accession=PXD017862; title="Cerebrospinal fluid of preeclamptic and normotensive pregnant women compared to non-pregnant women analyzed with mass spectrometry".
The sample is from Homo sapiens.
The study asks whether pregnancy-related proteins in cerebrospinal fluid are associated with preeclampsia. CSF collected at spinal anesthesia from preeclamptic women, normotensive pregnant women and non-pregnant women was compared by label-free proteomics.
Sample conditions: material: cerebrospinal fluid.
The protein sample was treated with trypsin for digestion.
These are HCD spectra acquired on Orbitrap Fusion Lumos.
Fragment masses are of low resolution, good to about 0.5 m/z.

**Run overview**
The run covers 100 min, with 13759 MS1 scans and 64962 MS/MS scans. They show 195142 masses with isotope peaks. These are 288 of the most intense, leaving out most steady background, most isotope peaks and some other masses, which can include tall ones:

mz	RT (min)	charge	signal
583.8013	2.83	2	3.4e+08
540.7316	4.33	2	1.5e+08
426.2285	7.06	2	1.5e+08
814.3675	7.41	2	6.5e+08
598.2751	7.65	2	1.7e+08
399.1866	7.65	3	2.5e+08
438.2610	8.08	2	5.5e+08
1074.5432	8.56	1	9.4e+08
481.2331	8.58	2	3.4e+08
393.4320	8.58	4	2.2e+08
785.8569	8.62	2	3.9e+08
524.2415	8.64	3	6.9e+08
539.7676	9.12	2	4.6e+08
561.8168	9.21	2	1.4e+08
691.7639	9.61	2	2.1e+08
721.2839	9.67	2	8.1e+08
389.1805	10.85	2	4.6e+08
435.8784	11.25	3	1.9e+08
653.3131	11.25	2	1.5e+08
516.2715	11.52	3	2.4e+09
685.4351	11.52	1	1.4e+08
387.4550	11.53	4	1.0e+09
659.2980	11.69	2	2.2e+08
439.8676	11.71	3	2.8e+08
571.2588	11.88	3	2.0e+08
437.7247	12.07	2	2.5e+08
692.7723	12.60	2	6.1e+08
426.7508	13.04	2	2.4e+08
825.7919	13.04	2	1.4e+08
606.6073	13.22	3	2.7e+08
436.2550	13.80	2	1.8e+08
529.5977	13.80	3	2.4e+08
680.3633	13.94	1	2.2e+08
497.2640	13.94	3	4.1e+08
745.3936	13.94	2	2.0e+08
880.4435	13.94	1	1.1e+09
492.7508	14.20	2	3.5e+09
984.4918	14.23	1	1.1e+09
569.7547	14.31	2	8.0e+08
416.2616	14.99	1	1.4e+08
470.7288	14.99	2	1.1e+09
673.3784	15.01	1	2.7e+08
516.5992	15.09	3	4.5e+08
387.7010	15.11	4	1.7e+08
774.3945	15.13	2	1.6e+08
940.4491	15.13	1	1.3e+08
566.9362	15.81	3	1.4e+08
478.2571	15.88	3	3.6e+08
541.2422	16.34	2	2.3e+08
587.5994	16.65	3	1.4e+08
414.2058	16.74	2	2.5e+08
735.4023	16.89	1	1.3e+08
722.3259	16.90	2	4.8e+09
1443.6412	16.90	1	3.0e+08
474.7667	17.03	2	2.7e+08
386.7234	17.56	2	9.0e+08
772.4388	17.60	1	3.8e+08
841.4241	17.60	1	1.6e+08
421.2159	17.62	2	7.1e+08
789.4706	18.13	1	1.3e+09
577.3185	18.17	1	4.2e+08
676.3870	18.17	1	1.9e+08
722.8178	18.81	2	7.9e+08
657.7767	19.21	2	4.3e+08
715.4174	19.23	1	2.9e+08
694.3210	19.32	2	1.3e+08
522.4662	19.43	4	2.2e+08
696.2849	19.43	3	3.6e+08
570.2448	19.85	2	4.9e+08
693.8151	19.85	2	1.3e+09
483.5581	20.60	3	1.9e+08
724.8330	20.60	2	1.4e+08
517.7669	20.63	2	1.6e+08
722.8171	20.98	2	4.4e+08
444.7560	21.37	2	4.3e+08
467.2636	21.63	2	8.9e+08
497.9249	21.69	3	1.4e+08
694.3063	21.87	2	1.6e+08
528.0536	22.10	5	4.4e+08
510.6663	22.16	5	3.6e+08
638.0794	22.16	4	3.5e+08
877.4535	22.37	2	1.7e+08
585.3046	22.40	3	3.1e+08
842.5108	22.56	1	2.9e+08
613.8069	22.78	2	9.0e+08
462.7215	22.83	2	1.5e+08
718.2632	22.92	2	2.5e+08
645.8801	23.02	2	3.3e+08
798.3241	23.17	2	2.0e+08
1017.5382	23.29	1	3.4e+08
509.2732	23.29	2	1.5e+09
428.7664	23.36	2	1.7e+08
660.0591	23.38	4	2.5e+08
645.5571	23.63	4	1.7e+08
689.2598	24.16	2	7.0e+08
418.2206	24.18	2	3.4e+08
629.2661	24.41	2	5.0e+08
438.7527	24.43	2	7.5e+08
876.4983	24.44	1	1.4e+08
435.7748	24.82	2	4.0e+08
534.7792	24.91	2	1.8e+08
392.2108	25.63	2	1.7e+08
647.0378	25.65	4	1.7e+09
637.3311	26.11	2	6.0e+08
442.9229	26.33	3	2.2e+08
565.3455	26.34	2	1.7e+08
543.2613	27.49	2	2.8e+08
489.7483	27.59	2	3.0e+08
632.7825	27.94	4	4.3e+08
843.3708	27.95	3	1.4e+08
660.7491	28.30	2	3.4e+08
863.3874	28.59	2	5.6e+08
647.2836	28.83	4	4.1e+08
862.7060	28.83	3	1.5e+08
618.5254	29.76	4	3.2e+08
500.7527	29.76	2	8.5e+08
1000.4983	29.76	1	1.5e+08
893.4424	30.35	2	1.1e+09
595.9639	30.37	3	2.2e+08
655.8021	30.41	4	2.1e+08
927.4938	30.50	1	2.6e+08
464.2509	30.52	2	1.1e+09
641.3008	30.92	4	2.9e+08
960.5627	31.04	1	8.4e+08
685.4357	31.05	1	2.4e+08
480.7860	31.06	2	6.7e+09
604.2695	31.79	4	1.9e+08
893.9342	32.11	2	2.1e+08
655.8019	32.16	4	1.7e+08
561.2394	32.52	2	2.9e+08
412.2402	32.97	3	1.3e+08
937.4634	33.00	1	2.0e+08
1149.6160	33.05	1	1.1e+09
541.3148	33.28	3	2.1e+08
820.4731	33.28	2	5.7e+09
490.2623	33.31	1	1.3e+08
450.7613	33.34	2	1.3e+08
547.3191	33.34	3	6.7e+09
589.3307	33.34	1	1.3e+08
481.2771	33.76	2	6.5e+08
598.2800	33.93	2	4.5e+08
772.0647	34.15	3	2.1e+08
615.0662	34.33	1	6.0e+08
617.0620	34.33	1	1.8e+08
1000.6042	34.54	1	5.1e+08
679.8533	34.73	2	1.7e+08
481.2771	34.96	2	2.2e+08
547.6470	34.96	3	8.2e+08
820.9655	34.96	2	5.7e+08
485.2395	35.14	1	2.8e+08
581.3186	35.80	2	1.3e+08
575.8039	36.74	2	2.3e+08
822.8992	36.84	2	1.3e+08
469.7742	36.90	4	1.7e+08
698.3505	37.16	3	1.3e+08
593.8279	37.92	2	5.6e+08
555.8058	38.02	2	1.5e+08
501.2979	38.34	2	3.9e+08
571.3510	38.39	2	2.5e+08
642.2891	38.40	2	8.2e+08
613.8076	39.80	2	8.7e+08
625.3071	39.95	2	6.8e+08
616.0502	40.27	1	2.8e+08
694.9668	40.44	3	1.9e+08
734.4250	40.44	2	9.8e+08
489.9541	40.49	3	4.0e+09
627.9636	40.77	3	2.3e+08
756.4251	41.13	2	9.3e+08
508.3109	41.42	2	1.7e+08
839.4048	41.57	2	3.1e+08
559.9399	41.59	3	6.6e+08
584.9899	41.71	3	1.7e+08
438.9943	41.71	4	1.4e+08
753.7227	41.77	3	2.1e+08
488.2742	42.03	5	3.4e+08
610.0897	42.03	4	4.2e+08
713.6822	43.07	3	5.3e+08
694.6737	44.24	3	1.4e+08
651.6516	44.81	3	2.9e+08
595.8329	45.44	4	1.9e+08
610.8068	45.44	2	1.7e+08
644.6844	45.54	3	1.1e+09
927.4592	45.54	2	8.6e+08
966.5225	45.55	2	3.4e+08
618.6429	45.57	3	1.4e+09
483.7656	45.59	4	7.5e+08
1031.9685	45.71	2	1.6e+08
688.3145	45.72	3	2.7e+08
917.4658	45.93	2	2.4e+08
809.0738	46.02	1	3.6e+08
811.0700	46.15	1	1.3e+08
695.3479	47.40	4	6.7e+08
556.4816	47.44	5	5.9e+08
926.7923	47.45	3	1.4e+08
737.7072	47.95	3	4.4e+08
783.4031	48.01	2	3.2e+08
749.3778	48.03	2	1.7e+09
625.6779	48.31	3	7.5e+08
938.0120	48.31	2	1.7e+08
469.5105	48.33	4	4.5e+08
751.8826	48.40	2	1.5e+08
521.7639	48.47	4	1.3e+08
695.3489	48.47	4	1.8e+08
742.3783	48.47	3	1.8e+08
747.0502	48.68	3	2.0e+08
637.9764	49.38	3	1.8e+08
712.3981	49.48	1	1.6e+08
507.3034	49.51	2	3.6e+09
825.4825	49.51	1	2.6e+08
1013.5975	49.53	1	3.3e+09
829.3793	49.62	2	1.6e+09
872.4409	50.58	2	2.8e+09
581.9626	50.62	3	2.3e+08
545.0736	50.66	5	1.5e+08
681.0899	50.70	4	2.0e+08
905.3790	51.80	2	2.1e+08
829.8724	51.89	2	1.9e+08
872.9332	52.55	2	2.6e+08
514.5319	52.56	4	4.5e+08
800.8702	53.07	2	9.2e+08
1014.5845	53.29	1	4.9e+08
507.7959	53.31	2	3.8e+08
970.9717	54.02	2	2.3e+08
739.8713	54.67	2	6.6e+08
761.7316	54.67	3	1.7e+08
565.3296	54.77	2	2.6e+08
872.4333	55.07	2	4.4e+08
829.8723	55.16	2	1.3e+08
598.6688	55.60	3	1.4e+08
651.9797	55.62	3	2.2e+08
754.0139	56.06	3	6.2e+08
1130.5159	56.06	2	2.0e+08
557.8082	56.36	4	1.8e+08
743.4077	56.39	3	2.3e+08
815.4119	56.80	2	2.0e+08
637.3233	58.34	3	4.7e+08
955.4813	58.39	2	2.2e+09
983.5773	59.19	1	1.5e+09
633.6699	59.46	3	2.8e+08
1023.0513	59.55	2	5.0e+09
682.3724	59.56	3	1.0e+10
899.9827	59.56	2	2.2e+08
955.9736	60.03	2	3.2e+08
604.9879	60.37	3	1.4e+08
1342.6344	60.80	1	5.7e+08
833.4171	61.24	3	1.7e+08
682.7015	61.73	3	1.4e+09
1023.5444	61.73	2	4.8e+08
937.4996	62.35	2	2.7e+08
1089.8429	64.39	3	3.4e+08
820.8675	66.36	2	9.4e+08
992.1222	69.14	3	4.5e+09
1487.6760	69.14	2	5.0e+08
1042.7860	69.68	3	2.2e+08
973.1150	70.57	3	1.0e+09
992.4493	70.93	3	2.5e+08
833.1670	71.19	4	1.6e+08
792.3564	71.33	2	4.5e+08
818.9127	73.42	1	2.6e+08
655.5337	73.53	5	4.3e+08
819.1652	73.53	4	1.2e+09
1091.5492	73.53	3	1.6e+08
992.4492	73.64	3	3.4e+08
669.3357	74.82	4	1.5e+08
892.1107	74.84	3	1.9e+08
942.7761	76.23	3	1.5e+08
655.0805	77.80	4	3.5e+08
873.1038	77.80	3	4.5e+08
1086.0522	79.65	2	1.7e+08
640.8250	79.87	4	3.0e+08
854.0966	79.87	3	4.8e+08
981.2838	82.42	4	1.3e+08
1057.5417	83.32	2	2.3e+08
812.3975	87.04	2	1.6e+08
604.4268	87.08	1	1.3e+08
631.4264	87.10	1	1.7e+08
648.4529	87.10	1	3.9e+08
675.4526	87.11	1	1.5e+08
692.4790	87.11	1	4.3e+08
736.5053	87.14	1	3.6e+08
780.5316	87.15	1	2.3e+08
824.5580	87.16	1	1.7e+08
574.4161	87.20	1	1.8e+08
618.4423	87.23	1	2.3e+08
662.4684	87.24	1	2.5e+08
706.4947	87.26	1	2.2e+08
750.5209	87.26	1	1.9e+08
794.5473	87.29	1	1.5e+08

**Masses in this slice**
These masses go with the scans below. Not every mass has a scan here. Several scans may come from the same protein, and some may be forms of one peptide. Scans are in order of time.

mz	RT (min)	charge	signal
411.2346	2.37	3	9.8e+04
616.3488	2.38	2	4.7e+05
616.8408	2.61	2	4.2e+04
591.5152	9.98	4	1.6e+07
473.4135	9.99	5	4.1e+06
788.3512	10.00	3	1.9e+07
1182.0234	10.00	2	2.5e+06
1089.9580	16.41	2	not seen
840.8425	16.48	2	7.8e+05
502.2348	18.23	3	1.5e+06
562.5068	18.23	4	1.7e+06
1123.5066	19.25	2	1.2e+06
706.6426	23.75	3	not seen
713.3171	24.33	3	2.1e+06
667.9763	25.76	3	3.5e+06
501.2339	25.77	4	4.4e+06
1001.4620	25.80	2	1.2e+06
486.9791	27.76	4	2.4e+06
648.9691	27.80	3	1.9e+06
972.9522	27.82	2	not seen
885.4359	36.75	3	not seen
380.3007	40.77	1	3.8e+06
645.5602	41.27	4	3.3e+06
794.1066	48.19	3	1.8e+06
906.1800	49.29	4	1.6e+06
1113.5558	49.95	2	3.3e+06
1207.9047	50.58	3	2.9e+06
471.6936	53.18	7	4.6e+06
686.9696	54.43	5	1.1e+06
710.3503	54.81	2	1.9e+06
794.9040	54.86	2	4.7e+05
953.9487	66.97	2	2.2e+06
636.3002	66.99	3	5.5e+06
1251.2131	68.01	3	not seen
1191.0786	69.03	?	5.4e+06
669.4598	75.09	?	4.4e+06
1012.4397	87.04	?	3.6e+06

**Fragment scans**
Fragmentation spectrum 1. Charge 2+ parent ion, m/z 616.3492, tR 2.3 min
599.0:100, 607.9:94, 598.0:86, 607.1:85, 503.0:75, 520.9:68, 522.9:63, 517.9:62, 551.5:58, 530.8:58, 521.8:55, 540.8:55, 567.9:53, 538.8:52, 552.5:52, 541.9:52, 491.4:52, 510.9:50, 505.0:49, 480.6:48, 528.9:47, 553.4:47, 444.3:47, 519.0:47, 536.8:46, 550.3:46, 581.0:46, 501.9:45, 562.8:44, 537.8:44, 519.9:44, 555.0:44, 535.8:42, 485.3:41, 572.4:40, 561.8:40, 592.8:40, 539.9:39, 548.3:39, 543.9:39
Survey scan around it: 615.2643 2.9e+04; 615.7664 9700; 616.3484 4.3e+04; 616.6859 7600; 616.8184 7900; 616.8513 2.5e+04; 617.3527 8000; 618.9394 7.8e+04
Candidate: LQGSHHKPLSK (fairly confident, 90%)
Source protein: Prosaposin receptor GPR37 (GPR37, O15354)
Peak labels:
| m/z | ion |
|---|---|
| 444.3 | y4 |
| 572.4 | y5 |

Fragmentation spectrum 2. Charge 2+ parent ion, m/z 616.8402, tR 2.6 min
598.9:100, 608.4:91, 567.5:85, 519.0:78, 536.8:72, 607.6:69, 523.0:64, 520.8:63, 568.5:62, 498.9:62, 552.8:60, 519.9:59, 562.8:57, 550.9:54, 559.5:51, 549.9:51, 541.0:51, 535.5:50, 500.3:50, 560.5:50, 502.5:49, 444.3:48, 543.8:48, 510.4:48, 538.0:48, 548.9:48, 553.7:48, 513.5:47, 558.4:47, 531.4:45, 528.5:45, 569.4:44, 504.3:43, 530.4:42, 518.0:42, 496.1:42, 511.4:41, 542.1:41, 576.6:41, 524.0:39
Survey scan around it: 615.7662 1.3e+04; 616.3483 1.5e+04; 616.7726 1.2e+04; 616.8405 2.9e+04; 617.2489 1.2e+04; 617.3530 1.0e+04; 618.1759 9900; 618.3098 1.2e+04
Candidate: LQ(deam)GSHHKPLSK (leaning, 65%); anything else (doubtful, 35%)
Source protein: Prosaposin receptor GPR37 (GPR37, O15354), if the peptide is right
Peak labels:
| m/z | ion |
|---|---|
| 444.3 | y4 |

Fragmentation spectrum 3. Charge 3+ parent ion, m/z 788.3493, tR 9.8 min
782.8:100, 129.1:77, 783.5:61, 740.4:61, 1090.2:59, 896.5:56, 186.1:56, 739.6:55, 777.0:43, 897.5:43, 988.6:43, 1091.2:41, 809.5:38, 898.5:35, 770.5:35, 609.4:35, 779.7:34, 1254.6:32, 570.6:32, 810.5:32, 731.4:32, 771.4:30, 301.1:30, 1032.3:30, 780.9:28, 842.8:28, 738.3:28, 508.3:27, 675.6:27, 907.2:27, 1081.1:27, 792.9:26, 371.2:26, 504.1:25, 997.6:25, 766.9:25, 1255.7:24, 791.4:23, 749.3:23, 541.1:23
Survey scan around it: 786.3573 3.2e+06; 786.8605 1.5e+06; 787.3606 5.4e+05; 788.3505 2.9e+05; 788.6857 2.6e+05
Candidate: GKDSYETSQLDDQSAETHSHK (confident, 99%)
Source protein: Osteopontin (SPP1, P10451)
Peak labels:
| m/z | ion |
|---|---|
| 129.1 | y1-H2O |
| 186.1 | b2 or y3(2+) |
| 301.1 | b3 |
| 371.2 | y3 |
| 508.3 | y4 |
| 570.6 | y10(2+) |
| 609.4 | y5 |
| 738.3 | y6 |
| 782.8 | prec-H2O(3+) |
| 791.4 | y7-H2O |
| 809.5 | y7 |
| 842.8 | y15(2+) |
| 896.5 | y8 |
| 907.2 | y16(2+) |
| 988.6 | y17(2+) |
| 1254.6 | y11 |
| 1255.7 | y11 iso1 |

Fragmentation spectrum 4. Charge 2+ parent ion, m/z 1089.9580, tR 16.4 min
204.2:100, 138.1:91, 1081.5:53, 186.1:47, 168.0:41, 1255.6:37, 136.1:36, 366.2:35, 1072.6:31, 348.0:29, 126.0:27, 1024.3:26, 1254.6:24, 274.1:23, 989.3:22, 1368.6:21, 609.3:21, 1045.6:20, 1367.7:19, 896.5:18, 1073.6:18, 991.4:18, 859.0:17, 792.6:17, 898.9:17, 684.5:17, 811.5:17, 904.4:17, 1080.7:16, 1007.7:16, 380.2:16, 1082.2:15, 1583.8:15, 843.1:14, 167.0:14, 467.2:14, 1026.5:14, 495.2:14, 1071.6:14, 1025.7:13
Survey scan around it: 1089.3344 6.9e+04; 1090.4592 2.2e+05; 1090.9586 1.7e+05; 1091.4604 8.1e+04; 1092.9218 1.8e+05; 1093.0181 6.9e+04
Compared with scan 3, the neutral mass is about 184.12 Da lighter. The peaks in common include that scan's y5, y8 and y15(2+).
Candidate: DSYETSQLDDQ(deam)SAETHSHK (leaning, 65%); DSYETSQ(deam)LDDQSAETHSHK (doubtful, 25%)
Localization is not certain.
Source protein: Osteopontin (SPP1, P10451)
Peak labels under the best match:
| m/z | ion |
|---|---|
| 136.1 | imm(Y) |
| 366.2 | b3 |
| 467.2 | a4 |
| 495.2 | b4 |
| 609.3 | y5 |
| 792.6 | y14(2+) |
| 811.5 | b7 |
| 843.1 | y15(2+) |
| 896.5 | y8 |
| 989.3 | y17(2+) |
| 1025.7 | y9 |
| 1255.6 | y11 |
| 1368.6 | y12 |
| 1583.8 | y14 |

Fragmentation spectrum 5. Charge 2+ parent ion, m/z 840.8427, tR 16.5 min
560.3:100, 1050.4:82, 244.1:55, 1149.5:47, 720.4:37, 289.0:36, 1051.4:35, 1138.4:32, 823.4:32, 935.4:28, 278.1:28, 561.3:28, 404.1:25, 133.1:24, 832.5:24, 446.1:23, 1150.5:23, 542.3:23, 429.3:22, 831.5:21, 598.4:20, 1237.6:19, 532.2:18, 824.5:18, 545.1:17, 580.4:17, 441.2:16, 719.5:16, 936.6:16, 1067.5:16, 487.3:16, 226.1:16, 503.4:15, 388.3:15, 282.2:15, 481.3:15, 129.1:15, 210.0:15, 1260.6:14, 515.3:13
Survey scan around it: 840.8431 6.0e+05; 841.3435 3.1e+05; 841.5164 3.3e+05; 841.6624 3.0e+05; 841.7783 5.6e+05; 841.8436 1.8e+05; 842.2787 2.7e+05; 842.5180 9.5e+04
Candidate: DQC(cam)QVDSQC(cam)PGQMK (confident, 99%)
Source protein: WAP four-disulfide core domain protein 2 (WFDC2, Q14508)
Peak labels:
| m/z | ion |
|---|---|
| 129.1 | y1-H2O |
| 226.1 | b2-H2O |
| 244.1 | b2 |
| 278.1 | y2 |
| 388.3 | y3-H2O |
| 404.1 | b3 |
| 532.2 | b4 |
| 542.3 | y5-H2O |
| 560.3 | y5 |
| 561.3 | y5 iso1 |
| 719.5 | y12(2+) |
| 720.4 | y6 |
| 935.4 | y8 |
| 936.6 | y8 iso1 |
| 1050.4 | y9 |
| 1051.4 | y9 iso1 |
| 1149.5 | y10 |
| 1150.5 | y10 iso1 |
| 1260.6 | y11-NH3 |

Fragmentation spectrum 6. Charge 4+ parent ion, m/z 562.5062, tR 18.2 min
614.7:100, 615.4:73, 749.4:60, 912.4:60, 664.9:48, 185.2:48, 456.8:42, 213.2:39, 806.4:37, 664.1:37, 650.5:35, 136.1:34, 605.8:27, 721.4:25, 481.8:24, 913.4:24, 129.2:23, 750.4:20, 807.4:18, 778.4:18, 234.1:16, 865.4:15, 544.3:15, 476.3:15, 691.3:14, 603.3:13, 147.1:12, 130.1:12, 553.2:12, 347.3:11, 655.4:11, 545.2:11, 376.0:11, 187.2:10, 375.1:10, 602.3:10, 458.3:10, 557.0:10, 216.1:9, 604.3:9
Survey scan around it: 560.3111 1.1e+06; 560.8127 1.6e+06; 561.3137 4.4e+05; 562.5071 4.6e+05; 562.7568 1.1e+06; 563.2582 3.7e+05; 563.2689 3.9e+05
Candidate: KAN(deam)DESNEHSDVIDSQELSK as its M+1 isotope (fairly confident, 90%)
Source protein: Osteopontin (SPP1, P10451)
Peak labels:
| m/z | ion |
|---|---|
| 129.2 | y1-H2O |
| 147.1 | y1 |
| 216.1 | y2-H2O or b4(2+) |
| 234.1 | y2 |
| 347.3 | y3 |
| 458.3 | y4-H2O |
| 476.3 | y4 |
| 605.8 | b11-H2O(2+) |
| 614.7 | b11(2+) |
| 655.4 | b12-H2O(2+) |
| 664.1 | b12(2+) |
| 691.3 | y6 |
| 778.4 | b14(2+) |
| 806.4 | y7 |
| 807.4 | y7 iso1 |

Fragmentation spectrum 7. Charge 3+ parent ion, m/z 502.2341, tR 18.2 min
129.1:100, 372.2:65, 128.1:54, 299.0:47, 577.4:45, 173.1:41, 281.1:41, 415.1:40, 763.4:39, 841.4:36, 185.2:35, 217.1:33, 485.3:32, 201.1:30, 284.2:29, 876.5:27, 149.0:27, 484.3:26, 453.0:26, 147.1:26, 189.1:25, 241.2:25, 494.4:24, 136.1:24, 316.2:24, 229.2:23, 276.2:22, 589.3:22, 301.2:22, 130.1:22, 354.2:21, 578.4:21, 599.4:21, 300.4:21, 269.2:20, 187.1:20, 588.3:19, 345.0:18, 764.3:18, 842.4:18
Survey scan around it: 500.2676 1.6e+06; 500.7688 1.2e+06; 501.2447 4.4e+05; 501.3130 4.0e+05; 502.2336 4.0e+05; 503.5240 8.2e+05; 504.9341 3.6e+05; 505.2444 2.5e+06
Candidate: VTDANYGELQ(deam)EHK (leaning, 70%); anything else (doubtful, 30%)
Source protein: V-set and transmembrane domain-containing protein 2A (VSTM2A, Q8TAG5), if the peptide is right
Peak labels:
| m/z | ion |
|---|---|
| 129.1 | y1-H2O |
| 136.1 | imm(Y) |
| 147.1 | y1 |
| 173.1 | a2 |
| 201.1 | b2 |
| 284.2 | y2 |
| 316.2 | b3 |
| 484.3 | b5-NH3 |
| 841.4 | y7 |
| 842.4 | y7 iso1 |

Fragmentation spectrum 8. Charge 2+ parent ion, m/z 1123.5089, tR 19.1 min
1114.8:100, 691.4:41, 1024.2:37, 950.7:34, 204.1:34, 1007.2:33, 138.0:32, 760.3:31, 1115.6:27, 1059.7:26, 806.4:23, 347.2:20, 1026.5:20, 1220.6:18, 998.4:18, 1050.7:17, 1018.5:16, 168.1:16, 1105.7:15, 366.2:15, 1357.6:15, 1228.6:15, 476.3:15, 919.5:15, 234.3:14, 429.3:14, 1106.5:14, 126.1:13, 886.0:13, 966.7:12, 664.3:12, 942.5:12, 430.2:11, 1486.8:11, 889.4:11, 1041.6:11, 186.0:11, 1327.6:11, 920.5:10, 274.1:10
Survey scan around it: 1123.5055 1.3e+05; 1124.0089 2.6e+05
Candidate: KANDESN(deam)EHSDVIDSQELSK (tentative, 60%); KAN(deam)DESNEHSDVIDSQELSK (tentative, 40%)
Localization is not certain.
Source protein: Osteopontin (SPP1, P10451)
Peak labels under the best match:
| m/z | ion |
|---|---|
| 234.3 | y2 |
| 347.2 | y3 |
| 429.3 | b4 |
| 476.3 | y4 |
| 664.3 | b12(2+) |
| 691.4 | y6 |
| 760.3 | b7 |
| 806.4 | y7 |
| 886.0 | b16(2+) |
| 889.4 | b8 |
| 919.5 | y8 |
| 920.5 | y8 iso1 |
| 950.7 | b17(2+) |
| 998.4 | a9 |
| 1007.2 | b18(2+) |
| 1018.5 | y9 |
| 1024.2 | y18(2+) |
| 1026.5 | b9 |
| 1050.7 | b19(2+) or y19-H2O(2+) |
| 1059.7 | y19(2+) |
| 1114.8 | prec-H2O(2+) |
| 1220.6 | y11 |
| 1228.6 | b11 |
| 1327.6 | b12 |
| 1357.6 | y12 |
| 1486.8 | y13 |

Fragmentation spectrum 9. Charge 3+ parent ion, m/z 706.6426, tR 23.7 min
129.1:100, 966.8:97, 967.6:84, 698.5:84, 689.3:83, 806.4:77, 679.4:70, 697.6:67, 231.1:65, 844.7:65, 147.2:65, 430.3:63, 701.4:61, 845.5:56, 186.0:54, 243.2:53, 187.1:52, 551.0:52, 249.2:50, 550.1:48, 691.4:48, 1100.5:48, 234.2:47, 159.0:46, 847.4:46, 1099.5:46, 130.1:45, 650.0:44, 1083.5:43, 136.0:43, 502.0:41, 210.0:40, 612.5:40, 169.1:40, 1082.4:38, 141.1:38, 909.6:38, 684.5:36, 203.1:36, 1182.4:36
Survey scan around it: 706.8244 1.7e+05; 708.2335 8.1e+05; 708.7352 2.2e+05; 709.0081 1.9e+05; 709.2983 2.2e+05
Candidate: ANDESN(deam)EHSDVIDSQELSK (fairly confident, 85%); anything else (doubtful, 15%)
Source protein: Osteopontin (SPP1, P10451)
Peak labels:
| m/z | ion |
|---|---|
| 147.2 | y1 |
| 169.1 | b2-NH3 |
| 186.0 | b2 |
| 234.2 | y2 |
| 430.3 | b4 |
| 551.0 | b10(2+) |
| 679.4 | y12(2+) |
| 691.4 | y6 |
| 806.4 | y7 |
| 909.6 | y16(2+) |
| 966.8 | y17(2+) |

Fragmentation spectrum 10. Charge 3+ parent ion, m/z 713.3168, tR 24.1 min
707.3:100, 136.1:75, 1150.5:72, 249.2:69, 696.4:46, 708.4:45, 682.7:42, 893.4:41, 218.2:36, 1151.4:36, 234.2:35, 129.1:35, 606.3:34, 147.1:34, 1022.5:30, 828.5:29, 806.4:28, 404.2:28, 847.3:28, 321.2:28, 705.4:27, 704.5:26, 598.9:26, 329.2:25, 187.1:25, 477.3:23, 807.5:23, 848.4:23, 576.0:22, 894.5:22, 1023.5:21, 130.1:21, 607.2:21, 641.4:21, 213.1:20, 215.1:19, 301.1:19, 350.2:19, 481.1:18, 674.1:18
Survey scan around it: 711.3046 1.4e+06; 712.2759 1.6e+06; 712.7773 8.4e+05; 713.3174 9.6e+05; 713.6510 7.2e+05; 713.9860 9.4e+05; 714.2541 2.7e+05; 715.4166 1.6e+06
Candidate: VDNALQSGN(deam)SQ(deam)ESVTEQDSK (doubtful, 35%); VDNALQ(deam)SGNSQ(deam)ESVTEQDSK (doubtful, 30%); VDNALQ(deam)SGN(deam)SQESVTEQDSK (doubtful, 15%); anything else (doubtful, 20%)
Localization is not certain.
Source protein: Immunoglobulin kappa light chain (P0DOX7) (or a close relative), if the peptide is right
Peak labels under the best match:
| m/z | ion |
|---|---|
| 129.1 | y1-H2O |
| 147.1 | y1 |
| 187.1 | a2 |
| 215.1 | b2 |
| 234.2 | y2 |
| 301.1 | a3 |
| 321.2 | b6(2+) |
| 329.2 | b3 |
| 477.3 | y4 |
| 606.3 | y5 |
| 641.4 | b6 |
| 707.3 | y6 |
| 708.4 | y6 iso1 |
| 806.4 | y7 |
| 893.4 | y8 |
| 894.5 | y8 iso1 |
| 1022.5 | y9 |
| 1023.5 | y9 iso1 |

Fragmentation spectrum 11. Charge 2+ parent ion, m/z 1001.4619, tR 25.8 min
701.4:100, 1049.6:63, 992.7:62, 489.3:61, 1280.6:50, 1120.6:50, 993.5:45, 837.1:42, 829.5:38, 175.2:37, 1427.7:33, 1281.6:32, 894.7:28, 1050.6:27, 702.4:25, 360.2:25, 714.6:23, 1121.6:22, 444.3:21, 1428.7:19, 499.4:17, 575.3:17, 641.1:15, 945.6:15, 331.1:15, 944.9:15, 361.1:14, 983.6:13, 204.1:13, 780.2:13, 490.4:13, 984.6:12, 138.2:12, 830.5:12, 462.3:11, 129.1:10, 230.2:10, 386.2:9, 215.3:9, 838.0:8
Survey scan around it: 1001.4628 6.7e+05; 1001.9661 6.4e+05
Candidate: ITDNMFC(cam)AGYKPDEGKR (confident, 99%)
Source protein: Prothrombin (F2, P00734)
Peak labels:
| m/z | ion |
|---|---|
| 175.2 | y1 |
| 215.3 | b2 |
| 360.2 | y3 |
| 444.3 | b4 |
| 489.3 | y4 |
| 490.4 | y4 iso1 |
| 575.3 | b5 |
| 641.1 | y11(2+) |
| 701.4 | y6 |
| 702.4 | y6 iso1 |
| 714.6 | y12(2+) |
| 780.2 | y13(2+) |
| 829.5 | y7 |
| 830.5 | y7 iso1 |
| 837.1 | y14(2+) |
| 894.7 | y15(2+) |
| 944.9 | y16(2+) |
| 1049.6 | y9 |
| 1050.6 | y9 iso1 |
| 1120.6 | y10 |
| 1121.6 | y10 iso1 |
| 1280.6 | y11 |
| 1281.6 | y11 iso1 |
| 1427.7 | y12 |
| 1428.7 | y12 iso1 |

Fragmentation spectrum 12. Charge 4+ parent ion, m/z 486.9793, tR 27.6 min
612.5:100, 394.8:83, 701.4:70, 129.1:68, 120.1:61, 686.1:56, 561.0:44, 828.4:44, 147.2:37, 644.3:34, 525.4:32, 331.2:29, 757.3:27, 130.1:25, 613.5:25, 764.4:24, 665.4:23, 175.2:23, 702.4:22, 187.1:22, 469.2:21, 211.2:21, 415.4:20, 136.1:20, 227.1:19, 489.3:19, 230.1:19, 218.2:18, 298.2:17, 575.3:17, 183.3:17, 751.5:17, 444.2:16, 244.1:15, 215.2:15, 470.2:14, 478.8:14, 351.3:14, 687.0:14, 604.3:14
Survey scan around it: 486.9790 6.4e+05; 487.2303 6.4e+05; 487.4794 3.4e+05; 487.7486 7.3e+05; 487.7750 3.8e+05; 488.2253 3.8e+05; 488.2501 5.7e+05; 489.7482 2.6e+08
Relative to scan 11, the neutral mass is about 57.02 Da lighter. The peaks in common include that scan's b2, b4, b5, y1, y4 and y6. Moved by the same mass, divided by the ion's charge: scan 11's y11(2+) to 612.5, y12(2+) to 686.1, y13(2+) to 751.5.
Candidate: ITDNMFCAGYKPDEGKR (confident, 99%)
Source protein: Prothrombin (F2, P00734)
Peak labels:
| m/z | ion |
|---|---|
| 120.1 | imm(F) |
| 136.1 | imm(Y) |
| 175.2 | y1 |
| 187.1 | a2 |
| 215.2 | b2 |
| 351.3 | y6(2+) |
| 415.4 | y7(2+) |
| 444.2 | b4 |
| 489.3 | y4 |
| 525.4 | y9(2+) |
| 561.0 | y10(2+) |
| 575.3 | b5 |
| 604.3 | y5 |
| 612.5 | y11(2+) |
| 686.1 | y12(2+) |
| 701.4 | y6 |
| 702.4 | y6 iso1 |
| 751.5 | y13(2+) |

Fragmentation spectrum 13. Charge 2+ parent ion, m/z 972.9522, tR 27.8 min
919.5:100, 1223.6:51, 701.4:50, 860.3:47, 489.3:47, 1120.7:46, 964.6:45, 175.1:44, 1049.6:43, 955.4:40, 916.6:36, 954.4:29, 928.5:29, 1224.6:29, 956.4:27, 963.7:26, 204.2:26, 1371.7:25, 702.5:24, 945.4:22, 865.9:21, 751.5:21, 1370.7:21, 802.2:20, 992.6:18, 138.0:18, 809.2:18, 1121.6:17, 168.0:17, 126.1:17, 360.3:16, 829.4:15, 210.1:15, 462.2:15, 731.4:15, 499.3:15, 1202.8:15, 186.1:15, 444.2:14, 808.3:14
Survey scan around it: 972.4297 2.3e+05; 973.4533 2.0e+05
Same neutral mass as scan 12, in a different charge state and at about the same time. The peaks in common include that scan's b4, y1, y4, y6 and y13(2+).
Candidate: ITDNMFCAGYKPDEGKR (confident, 99%)
Source protein: Prothrombin (F2, P00734)
Peak labels:
| m/z | ion |
|---|---|
| 175.1 | y1 |
| 360.3 | y3 |
| 444.2 | b4 |
| 489.3 | y4 |
| 701.4 | y6 |
| 702.5 | y6 iso1 |
| 751.5 | y13(2+) |
| 808.3 | b7-NH3 |
| 829.4 | y7 |
| 865.9 | y15(2+) |
| 916.6 | y16(2+) |
| 992.6 | y8 |
| 1049.6 | y9 |
| 1120.7 | y10 |
| 1121.6 | y10 iso1 |
| 1223.6 | y11 |
| 1224.6 | y11 iso1 |
| 1370.7 | y12 |

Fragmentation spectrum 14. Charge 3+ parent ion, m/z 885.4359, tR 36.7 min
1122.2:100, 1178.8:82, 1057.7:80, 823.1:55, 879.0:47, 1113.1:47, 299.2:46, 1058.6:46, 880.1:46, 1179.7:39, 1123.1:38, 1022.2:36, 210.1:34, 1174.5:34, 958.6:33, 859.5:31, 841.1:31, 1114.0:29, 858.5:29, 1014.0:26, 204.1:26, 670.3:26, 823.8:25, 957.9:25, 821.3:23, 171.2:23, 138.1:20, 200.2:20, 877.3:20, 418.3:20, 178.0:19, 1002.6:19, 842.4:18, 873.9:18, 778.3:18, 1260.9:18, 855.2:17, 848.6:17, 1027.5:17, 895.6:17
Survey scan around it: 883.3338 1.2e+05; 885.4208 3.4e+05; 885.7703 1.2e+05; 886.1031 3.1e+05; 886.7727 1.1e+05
Candidate: VAQLEAQCQEPCKDTVQIHDITGK (confident, 99%)
Source protein: Fibrinogen gamma chain (FGG, P02679)
Peak labels:
| m/z | ion |
|---|---|
| 171.2 | b2 |
| 204.1 | y2 |
| 299.2 | b3 |
| 418.3 | y4 |
| 670.3 | y6 |
| 778.3 | y14(2+) or b21-H2O(3+) |
| 823.1 | b15(2+) |
| 957.9 | y17(2+) |
| 1022.2 | y18(2+) |
| 1057.7 | y19(2+) |
| 1122.2 | y20(2+) |
| 1178.8 | y21(2+) |

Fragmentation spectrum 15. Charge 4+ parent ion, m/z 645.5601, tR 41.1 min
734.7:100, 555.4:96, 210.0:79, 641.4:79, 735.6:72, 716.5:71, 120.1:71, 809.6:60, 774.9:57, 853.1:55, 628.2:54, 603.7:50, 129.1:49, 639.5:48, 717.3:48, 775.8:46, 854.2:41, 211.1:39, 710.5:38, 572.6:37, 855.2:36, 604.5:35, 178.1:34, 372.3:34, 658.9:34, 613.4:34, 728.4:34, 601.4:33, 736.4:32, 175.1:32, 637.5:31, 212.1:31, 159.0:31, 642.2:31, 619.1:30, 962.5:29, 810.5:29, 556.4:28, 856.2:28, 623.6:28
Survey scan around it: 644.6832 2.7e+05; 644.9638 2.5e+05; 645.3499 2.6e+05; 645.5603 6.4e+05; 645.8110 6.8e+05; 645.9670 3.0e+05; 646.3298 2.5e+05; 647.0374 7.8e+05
Candidate: KPSQLSSFSWDNCDEGKDPAVIR (confident, 99%)
Source protein: Ganglioside GM2 activator (GM2A, P17900)
Peak labels:
| m/z | ion |
|---|---|
| 120.1 | imm(F) |
| 159.0 | imm(W) |
| 175.1 | y1 |
| 555.4 | y5 |
| 556.4 | y5 iso1 |
| 637.5 | b17(3+) |
| 658.9 | y12(2+) |
| 716.5 | y13(2+) |
| 728.4 | b7 |
| 809.6 | y14(2+) |
| 853.1 | y15(2+) |
| 962.5 | b9 |

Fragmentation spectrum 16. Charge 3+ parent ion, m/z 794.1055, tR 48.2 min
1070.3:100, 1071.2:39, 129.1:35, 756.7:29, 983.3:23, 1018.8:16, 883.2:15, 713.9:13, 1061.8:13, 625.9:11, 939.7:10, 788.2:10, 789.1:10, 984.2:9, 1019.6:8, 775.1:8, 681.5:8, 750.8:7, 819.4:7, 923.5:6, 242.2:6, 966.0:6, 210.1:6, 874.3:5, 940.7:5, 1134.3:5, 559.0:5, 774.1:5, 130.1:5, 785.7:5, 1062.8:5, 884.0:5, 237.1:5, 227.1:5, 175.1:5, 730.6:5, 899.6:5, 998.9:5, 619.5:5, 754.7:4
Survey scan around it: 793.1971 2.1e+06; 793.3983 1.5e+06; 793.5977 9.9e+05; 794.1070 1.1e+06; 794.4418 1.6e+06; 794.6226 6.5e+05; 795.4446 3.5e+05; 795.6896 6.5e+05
Candidate: none found

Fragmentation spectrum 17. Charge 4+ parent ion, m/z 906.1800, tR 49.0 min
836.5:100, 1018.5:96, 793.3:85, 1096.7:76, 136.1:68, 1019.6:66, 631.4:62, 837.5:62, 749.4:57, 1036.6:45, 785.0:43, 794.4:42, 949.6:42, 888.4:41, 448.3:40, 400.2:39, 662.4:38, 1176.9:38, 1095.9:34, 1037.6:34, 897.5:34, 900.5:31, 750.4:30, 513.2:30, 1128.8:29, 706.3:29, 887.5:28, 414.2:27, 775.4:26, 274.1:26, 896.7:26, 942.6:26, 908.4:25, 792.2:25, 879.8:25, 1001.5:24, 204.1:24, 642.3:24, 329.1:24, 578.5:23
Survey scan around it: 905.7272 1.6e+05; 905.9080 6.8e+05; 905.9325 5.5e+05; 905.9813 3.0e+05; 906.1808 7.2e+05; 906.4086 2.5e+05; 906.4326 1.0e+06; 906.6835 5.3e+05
Candidate: VDNALQSGN(deam)SQESVTEQDSKDSTYSLSSTLTLSK as its M+1 isotope (leaning, 80%); VDNALQSGNSQESVTEQ(deam)DSKDSTYSLSSTLTLSK as its M+1 isotope (doubtful, 10%); anything else (doubtful, 10%)
Source protein: Immunoglobulin kappa light chain (P0DOX7) (or a close relative)
Peak labels under the best match:
| m/z | ion |
|---|---|
| 136.1 | imm(Y) |
| 329.1 | b3 |
| 400.2 | b4 |
| 448.3 | y4 |
| 513.2 | b5 |
| 662.4 | y6 |
| 749.4 | y7 |
| 750.4 | y7 iso1 |
| 793.3 | y22(3+) |
| 836.5 | y8 |
| 837.5 | y8 iso1 |
| 900.5 | b9 |
| 949.6 | y9 |
| 1036.6 | y10 |
| 1037.6 | y10 iso1 |
| 1095.9 | y20(2+) |

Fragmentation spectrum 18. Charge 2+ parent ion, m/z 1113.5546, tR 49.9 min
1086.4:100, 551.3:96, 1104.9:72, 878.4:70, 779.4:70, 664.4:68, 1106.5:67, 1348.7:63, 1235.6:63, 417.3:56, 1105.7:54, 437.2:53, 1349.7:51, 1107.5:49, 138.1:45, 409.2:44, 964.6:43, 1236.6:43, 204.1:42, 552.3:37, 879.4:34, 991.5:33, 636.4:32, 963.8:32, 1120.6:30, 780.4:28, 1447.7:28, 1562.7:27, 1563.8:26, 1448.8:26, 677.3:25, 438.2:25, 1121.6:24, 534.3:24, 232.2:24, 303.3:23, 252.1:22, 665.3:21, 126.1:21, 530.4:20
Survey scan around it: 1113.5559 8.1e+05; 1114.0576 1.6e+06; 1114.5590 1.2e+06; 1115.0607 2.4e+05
Candidate: no peptide assigned

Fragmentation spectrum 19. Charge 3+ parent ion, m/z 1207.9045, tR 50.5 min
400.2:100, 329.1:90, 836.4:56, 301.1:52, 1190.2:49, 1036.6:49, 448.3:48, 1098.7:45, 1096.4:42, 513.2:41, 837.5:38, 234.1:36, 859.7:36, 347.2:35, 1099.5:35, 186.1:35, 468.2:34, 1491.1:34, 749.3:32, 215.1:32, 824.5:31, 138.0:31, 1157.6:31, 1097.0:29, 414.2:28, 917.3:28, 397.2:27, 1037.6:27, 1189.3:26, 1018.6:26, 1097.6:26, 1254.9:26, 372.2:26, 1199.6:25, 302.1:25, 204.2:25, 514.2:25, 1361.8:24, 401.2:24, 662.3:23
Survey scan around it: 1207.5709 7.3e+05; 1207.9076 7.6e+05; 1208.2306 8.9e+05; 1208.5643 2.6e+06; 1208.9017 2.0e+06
Candidate: VDNALQSGN(deam)SQESVTEQDSKDSTYSLSSTLTLSK as its M+1 isotope (tentative, 55%); VDNALQSGNSQ(deam)ESVTEQDSKDSTYSLSSTLTLSK as its M+1 isotope (doubtful, 30%); anything else (doubtful, 15%)
Source protein: Immunoglobulin kappa light chain (P0DOX7) (or a close relative)
Peak labels under the best match:
| m/z | ion |
|---|---|
| 215.1 | b2 |
| 234.1 | y2 |
| 301.1 | a3 |
| 329.1 | b3 |
| 347.2 | y3 |
| 372.2 | a4 |
| 400.2 | b4 |
| 401.2 | b4 iso1 |
| 448.3 | y4 |
| 513.2 | b5 |
| 662.3 | y6 |
| 749.3 | y7 |
| 836.4 | y8 |
| 837.5 | y8 iso1 |
| 859.7 | y16(2+) |
| 917.3 | y17(2+) |
| 1018.6 | y10-H2O |
| 1036.6 | y10 |
| 1037.6 | y10 iso1 |
| 1096.4 | y20(2+) |
| 1189.3 | y22(2+) |
| 1199.6 | y11 |
| 1491.1 | y28(2+) |

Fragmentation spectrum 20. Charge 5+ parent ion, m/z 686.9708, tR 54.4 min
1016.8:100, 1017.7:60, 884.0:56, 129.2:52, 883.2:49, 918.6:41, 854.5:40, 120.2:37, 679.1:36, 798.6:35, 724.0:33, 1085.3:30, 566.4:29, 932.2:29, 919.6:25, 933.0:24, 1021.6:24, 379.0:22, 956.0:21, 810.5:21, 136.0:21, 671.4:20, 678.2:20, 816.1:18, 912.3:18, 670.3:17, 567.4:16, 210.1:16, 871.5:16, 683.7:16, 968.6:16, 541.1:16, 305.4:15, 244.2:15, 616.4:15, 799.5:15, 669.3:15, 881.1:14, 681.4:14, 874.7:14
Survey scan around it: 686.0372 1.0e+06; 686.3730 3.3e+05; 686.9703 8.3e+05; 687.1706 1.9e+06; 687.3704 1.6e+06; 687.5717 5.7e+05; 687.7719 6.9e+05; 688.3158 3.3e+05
Candidate: LKKPVAFSDYIHPVCLPDRETAASLLQAGYK (fairly confident, 90%)
Source protein: Prothrombin (F2, P00734)
Peak labels:
| m/z | ion |
|---|---|
| 120.2 | imm(F) |
| 129.2 | y1-H2O |
| 136.0 | imm(Y) |
| 566.4 | y5 or b5 |
| 678.2 | y19(3+) |
| 679.1 | y6 |
| 683.7 | prec-H2O(5+) |
| 724.0 | y20(3+) |
| 798.6 | b14(2+) |
| 810.5 | y15(2+) |
| 816.1 | y22(3+) |
| 854.5 | y23(3+) or b8-NH3 |
| 871.5 | b8 |
| 883.2 | y24(3+) |
| 918.6 | y17(2+) |
| 932.2 | y25(3+) |
| 956.0 | y26(3+) or b26(3+) |
| 1016.8 | y19(2+) |
| 1021.6 | y10 |
| 1085.3 | y20(2+) |

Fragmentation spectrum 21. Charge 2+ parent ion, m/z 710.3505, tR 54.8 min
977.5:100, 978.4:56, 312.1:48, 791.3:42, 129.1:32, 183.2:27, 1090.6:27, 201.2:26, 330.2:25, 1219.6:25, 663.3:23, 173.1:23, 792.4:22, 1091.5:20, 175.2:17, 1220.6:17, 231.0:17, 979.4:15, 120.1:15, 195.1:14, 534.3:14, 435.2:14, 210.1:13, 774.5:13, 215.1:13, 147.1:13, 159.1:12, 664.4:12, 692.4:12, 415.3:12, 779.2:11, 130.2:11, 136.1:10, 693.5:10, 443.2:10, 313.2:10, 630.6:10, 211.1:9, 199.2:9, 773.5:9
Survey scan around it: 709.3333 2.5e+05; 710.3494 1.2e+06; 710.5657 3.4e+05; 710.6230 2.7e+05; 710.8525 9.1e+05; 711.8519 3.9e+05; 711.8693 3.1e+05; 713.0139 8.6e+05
Candidate: EAEIM(ox)LHYIER (confident, 98%)
Source protein: Clathrin heavy chain linker domain-containing protein 1 (CLHC1, Q8NHS4)
Peak labels:
| m/z | ion |
|---|---|
| 136.1 | imm(Y) |
| 173.1 | a2 |
| 175.2 | y1 |
| 183.2 | b2-H2O |
| 201.2 | b2 |
| 312.1 | b3-H2O |
| 330.2 | b3 |
| 415.3 | a4 |
| 443.2 | b4 |
| 977.5 | y7 |
| 978.4 | y7 iso1 |
| 1090.6 | y8 |
| 1091.5 | y8 iso1 |
| 1219.6 | y9 |
| 1220.6 | y9 iso1 |

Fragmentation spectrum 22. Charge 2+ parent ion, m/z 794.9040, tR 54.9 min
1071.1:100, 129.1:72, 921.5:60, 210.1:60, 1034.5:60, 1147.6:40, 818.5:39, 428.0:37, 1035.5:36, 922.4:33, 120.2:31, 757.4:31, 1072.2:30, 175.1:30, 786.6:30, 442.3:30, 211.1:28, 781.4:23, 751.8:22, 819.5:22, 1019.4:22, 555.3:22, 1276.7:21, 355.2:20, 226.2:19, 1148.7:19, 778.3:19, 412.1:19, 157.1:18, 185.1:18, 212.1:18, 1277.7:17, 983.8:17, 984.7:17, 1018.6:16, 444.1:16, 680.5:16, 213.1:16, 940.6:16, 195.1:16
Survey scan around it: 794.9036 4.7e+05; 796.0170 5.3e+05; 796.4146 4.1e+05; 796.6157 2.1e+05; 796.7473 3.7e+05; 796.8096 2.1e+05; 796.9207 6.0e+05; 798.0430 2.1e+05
Candidate: SPQELLCGASLISDR (confident, 99%)
Source protein: Prothrombin (F2, P00734)
Peak labels:
| m/z | ion |
|---|---|
| 157.1 | a2 or y1-H2O |
| 175.1 | y1 |
| 185.1 | b2 |
| 442.3 | b4 |
| 555.3 | b5 |
| 818.5 | y8 |
| 819.5 | y8 iso1 |
| 921.5 | y9 |
| 922.4 | y9 iso1 |
| 1034.5 | y10 |
| 1035.5 | y10 iso1 |
| 1147.6 | y11 |
| 1148.7 | y11 iso1 |
| 1276.7 | y12 |
| 1277.7 | y12 iso1 |

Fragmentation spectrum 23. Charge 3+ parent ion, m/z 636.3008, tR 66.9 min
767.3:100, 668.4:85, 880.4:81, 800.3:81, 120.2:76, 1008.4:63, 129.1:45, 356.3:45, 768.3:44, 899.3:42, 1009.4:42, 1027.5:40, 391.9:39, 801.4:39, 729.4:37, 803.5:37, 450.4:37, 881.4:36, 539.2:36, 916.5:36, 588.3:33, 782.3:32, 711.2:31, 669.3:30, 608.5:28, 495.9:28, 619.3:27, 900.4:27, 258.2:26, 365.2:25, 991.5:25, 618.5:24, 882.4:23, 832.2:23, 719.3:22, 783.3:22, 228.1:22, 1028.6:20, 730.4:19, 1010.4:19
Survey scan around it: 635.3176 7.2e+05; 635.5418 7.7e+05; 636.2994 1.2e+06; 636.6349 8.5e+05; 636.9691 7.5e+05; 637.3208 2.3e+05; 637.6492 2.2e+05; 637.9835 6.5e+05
Candidate: HQDFNSAVQLVENFCR (fairly confident, 90%)
Source protein: Prothrombin (F2, P00734)
Peak labels:
| m/z | ion |
|---|---|
| 120.2 | imm(F) |
| 365.2 | b6(2+) |
| 450.4 | b8(2+) |
| 495.9 | y8-H2O(2+) |
| 539.2 | y4 |
| 668.4 | y5 |
| 669.3 | y5 iso1 |
| 711.2 | b6-H2O |
| 729.4 | b6 |
| 730.4 | b6 iso1 |
| 767.3 | y6 |
| 768.3 | y6 iso1 |
| 782.3 | b7-H2O |
| 800.3 | b7 |
| 801.4 | b7 iso1 |
| 880.4 | y7 |
| 881.4 | y7 iso1 |
| 899.3 | b8 |
| 900.4 | b8 iso1 |
| 991.5 | y8-NH3 |
| 1008.4 | y8 |
| 1009.4 | y8 iso1 |
| 1027.5 | b9 |
| 1028.6 | b9 iso1 |

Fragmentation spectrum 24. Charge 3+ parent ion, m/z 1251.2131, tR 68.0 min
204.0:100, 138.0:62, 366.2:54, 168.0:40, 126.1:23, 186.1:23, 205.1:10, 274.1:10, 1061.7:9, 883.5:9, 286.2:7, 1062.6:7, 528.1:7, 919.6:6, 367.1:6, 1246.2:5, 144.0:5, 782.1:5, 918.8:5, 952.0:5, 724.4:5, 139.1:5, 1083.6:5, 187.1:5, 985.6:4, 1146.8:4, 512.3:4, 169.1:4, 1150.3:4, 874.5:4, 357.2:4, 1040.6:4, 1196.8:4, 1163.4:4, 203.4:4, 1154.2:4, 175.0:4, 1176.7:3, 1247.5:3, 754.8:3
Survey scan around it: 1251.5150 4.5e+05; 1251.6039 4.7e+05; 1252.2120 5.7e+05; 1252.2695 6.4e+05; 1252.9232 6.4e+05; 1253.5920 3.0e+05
Candidate: no confident match

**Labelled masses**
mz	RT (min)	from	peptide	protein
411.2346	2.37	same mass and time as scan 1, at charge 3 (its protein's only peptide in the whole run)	LQGSHHKPLSK	GPR37 (rests on one peptide)
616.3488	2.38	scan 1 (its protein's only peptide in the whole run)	LQGSHHKPLSK	GPR37 (rests on one peptide)
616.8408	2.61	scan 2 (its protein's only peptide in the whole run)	LQ(deam)GSHHKPLSK (uncertain)	GPR37, if the peptide is right (rests on one peptide)
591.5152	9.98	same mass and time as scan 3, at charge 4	GKDSYETSQLDDQSAETHSHK	SPP1
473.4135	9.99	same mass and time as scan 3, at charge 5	GKDSYETSQLDDQSAETHSHK	SPP1
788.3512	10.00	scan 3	GKDSYETSQLDDQSAETHSHK	SPP1
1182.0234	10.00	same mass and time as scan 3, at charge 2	GKDSYETSQLDDQSAETHSHK	SPP1
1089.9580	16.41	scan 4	DSYETSQLDDQ(deam)SAETHSHK (site uncertain)	SPP1
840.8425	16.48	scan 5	DQC(cam)QVDSQC(cam)PGQMK	WFDC2
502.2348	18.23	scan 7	VTDANYGELQ(deam)EHK (uncertain)	VSTM2A, if the peptide is right
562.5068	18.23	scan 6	KAN(deam)DESNEHSDVIDSQELSK as its M+1 isotope	SPP1
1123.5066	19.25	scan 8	KANDESN(deam)EHSDVIDSQELSK (site uncertain)	SPP1
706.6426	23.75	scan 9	ANDESN(deam)EHSDVIDSQELSK	SPP1
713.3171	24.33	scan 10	VDNALQSGN(deam)SQ(deam)ESVTEQDSK (only a guess)	Immunoglobulin kappa light chain (P0DOX7) (or a close relative), if the peptide is right
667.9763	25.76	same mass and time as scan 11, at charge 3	ITDNMFC(cam)AGYKPDEGKR	F2
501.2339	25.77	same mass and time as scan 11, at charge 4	ITDNMFC(cam)AGYKPDEGKR	F2
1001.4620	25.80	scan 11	ITDNMFC(cam)AGYKPDEGKR	F2
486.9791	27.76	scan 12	ITDNMFCAGYKPDEGKR	F2
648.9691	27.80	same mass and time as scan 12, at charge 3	ITDNMFCAGYKPDEGKR	F2
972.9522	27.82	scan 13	ITDNMFCAGYKPDEGKR	F2
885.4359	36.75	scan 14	VAQLEAQCQEPCKDTVQIHDITGK	FGG
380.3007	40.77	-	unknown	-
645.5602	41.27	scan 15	KPSQLSSFSWDNCDEGKDPAVIR	GM2A
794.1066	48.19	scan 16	unknown	-
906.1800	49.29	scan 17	VDNALQSGN(deam)SQESVTEQDSKDSTYSLSSTLTLSK as its M+1 isotope (uncertain)	Immunoglobulin kappa light chain (P0DOX7) (or a close relative)
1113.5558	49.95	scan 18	unknown	-
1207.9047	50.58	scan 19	VDNALQSGN(deam)SQESVTEQDSKDSTYSLSSTLTLSK as its M+1 isotope (uncertain)	Immunoglobulin kappa light chain (P0DOX7) (or a close relative)
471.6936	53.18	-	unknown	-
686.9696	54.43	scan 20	LKKPVAFSDYIHPVCLPDRETAASLLQAGYK	F2
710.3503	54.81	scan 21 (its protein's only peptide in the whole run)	EAEIM(ox)LHYIER	CLHC1 (rests on one peptide)
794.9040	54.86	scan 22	SPQELLCGASLISDR	F2
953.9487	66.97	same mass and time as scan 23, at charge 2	HQDFNSAVQLVENFCR	F2
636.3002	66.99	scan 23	HQDFNSAVQLVENFCR	F2
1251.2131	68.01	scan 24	unknown	-
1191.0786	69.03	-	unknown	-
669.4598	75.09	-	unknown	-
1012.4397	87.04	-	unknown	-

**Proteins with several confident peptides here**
- Scans 3, 4, 6, 8 and 9: 4 peptides of Osteopontin (SPP1, P10451). These scans cover residues 221-241 and 249-268 of its 314 residues.
- Scans 11, 12, 13, 20, 22 and 23: 4 peptides of Prothrombin (F2, P00734). These scans cover residues 248-263, 385-399, 468-498 and 544-560 of its 622 residues.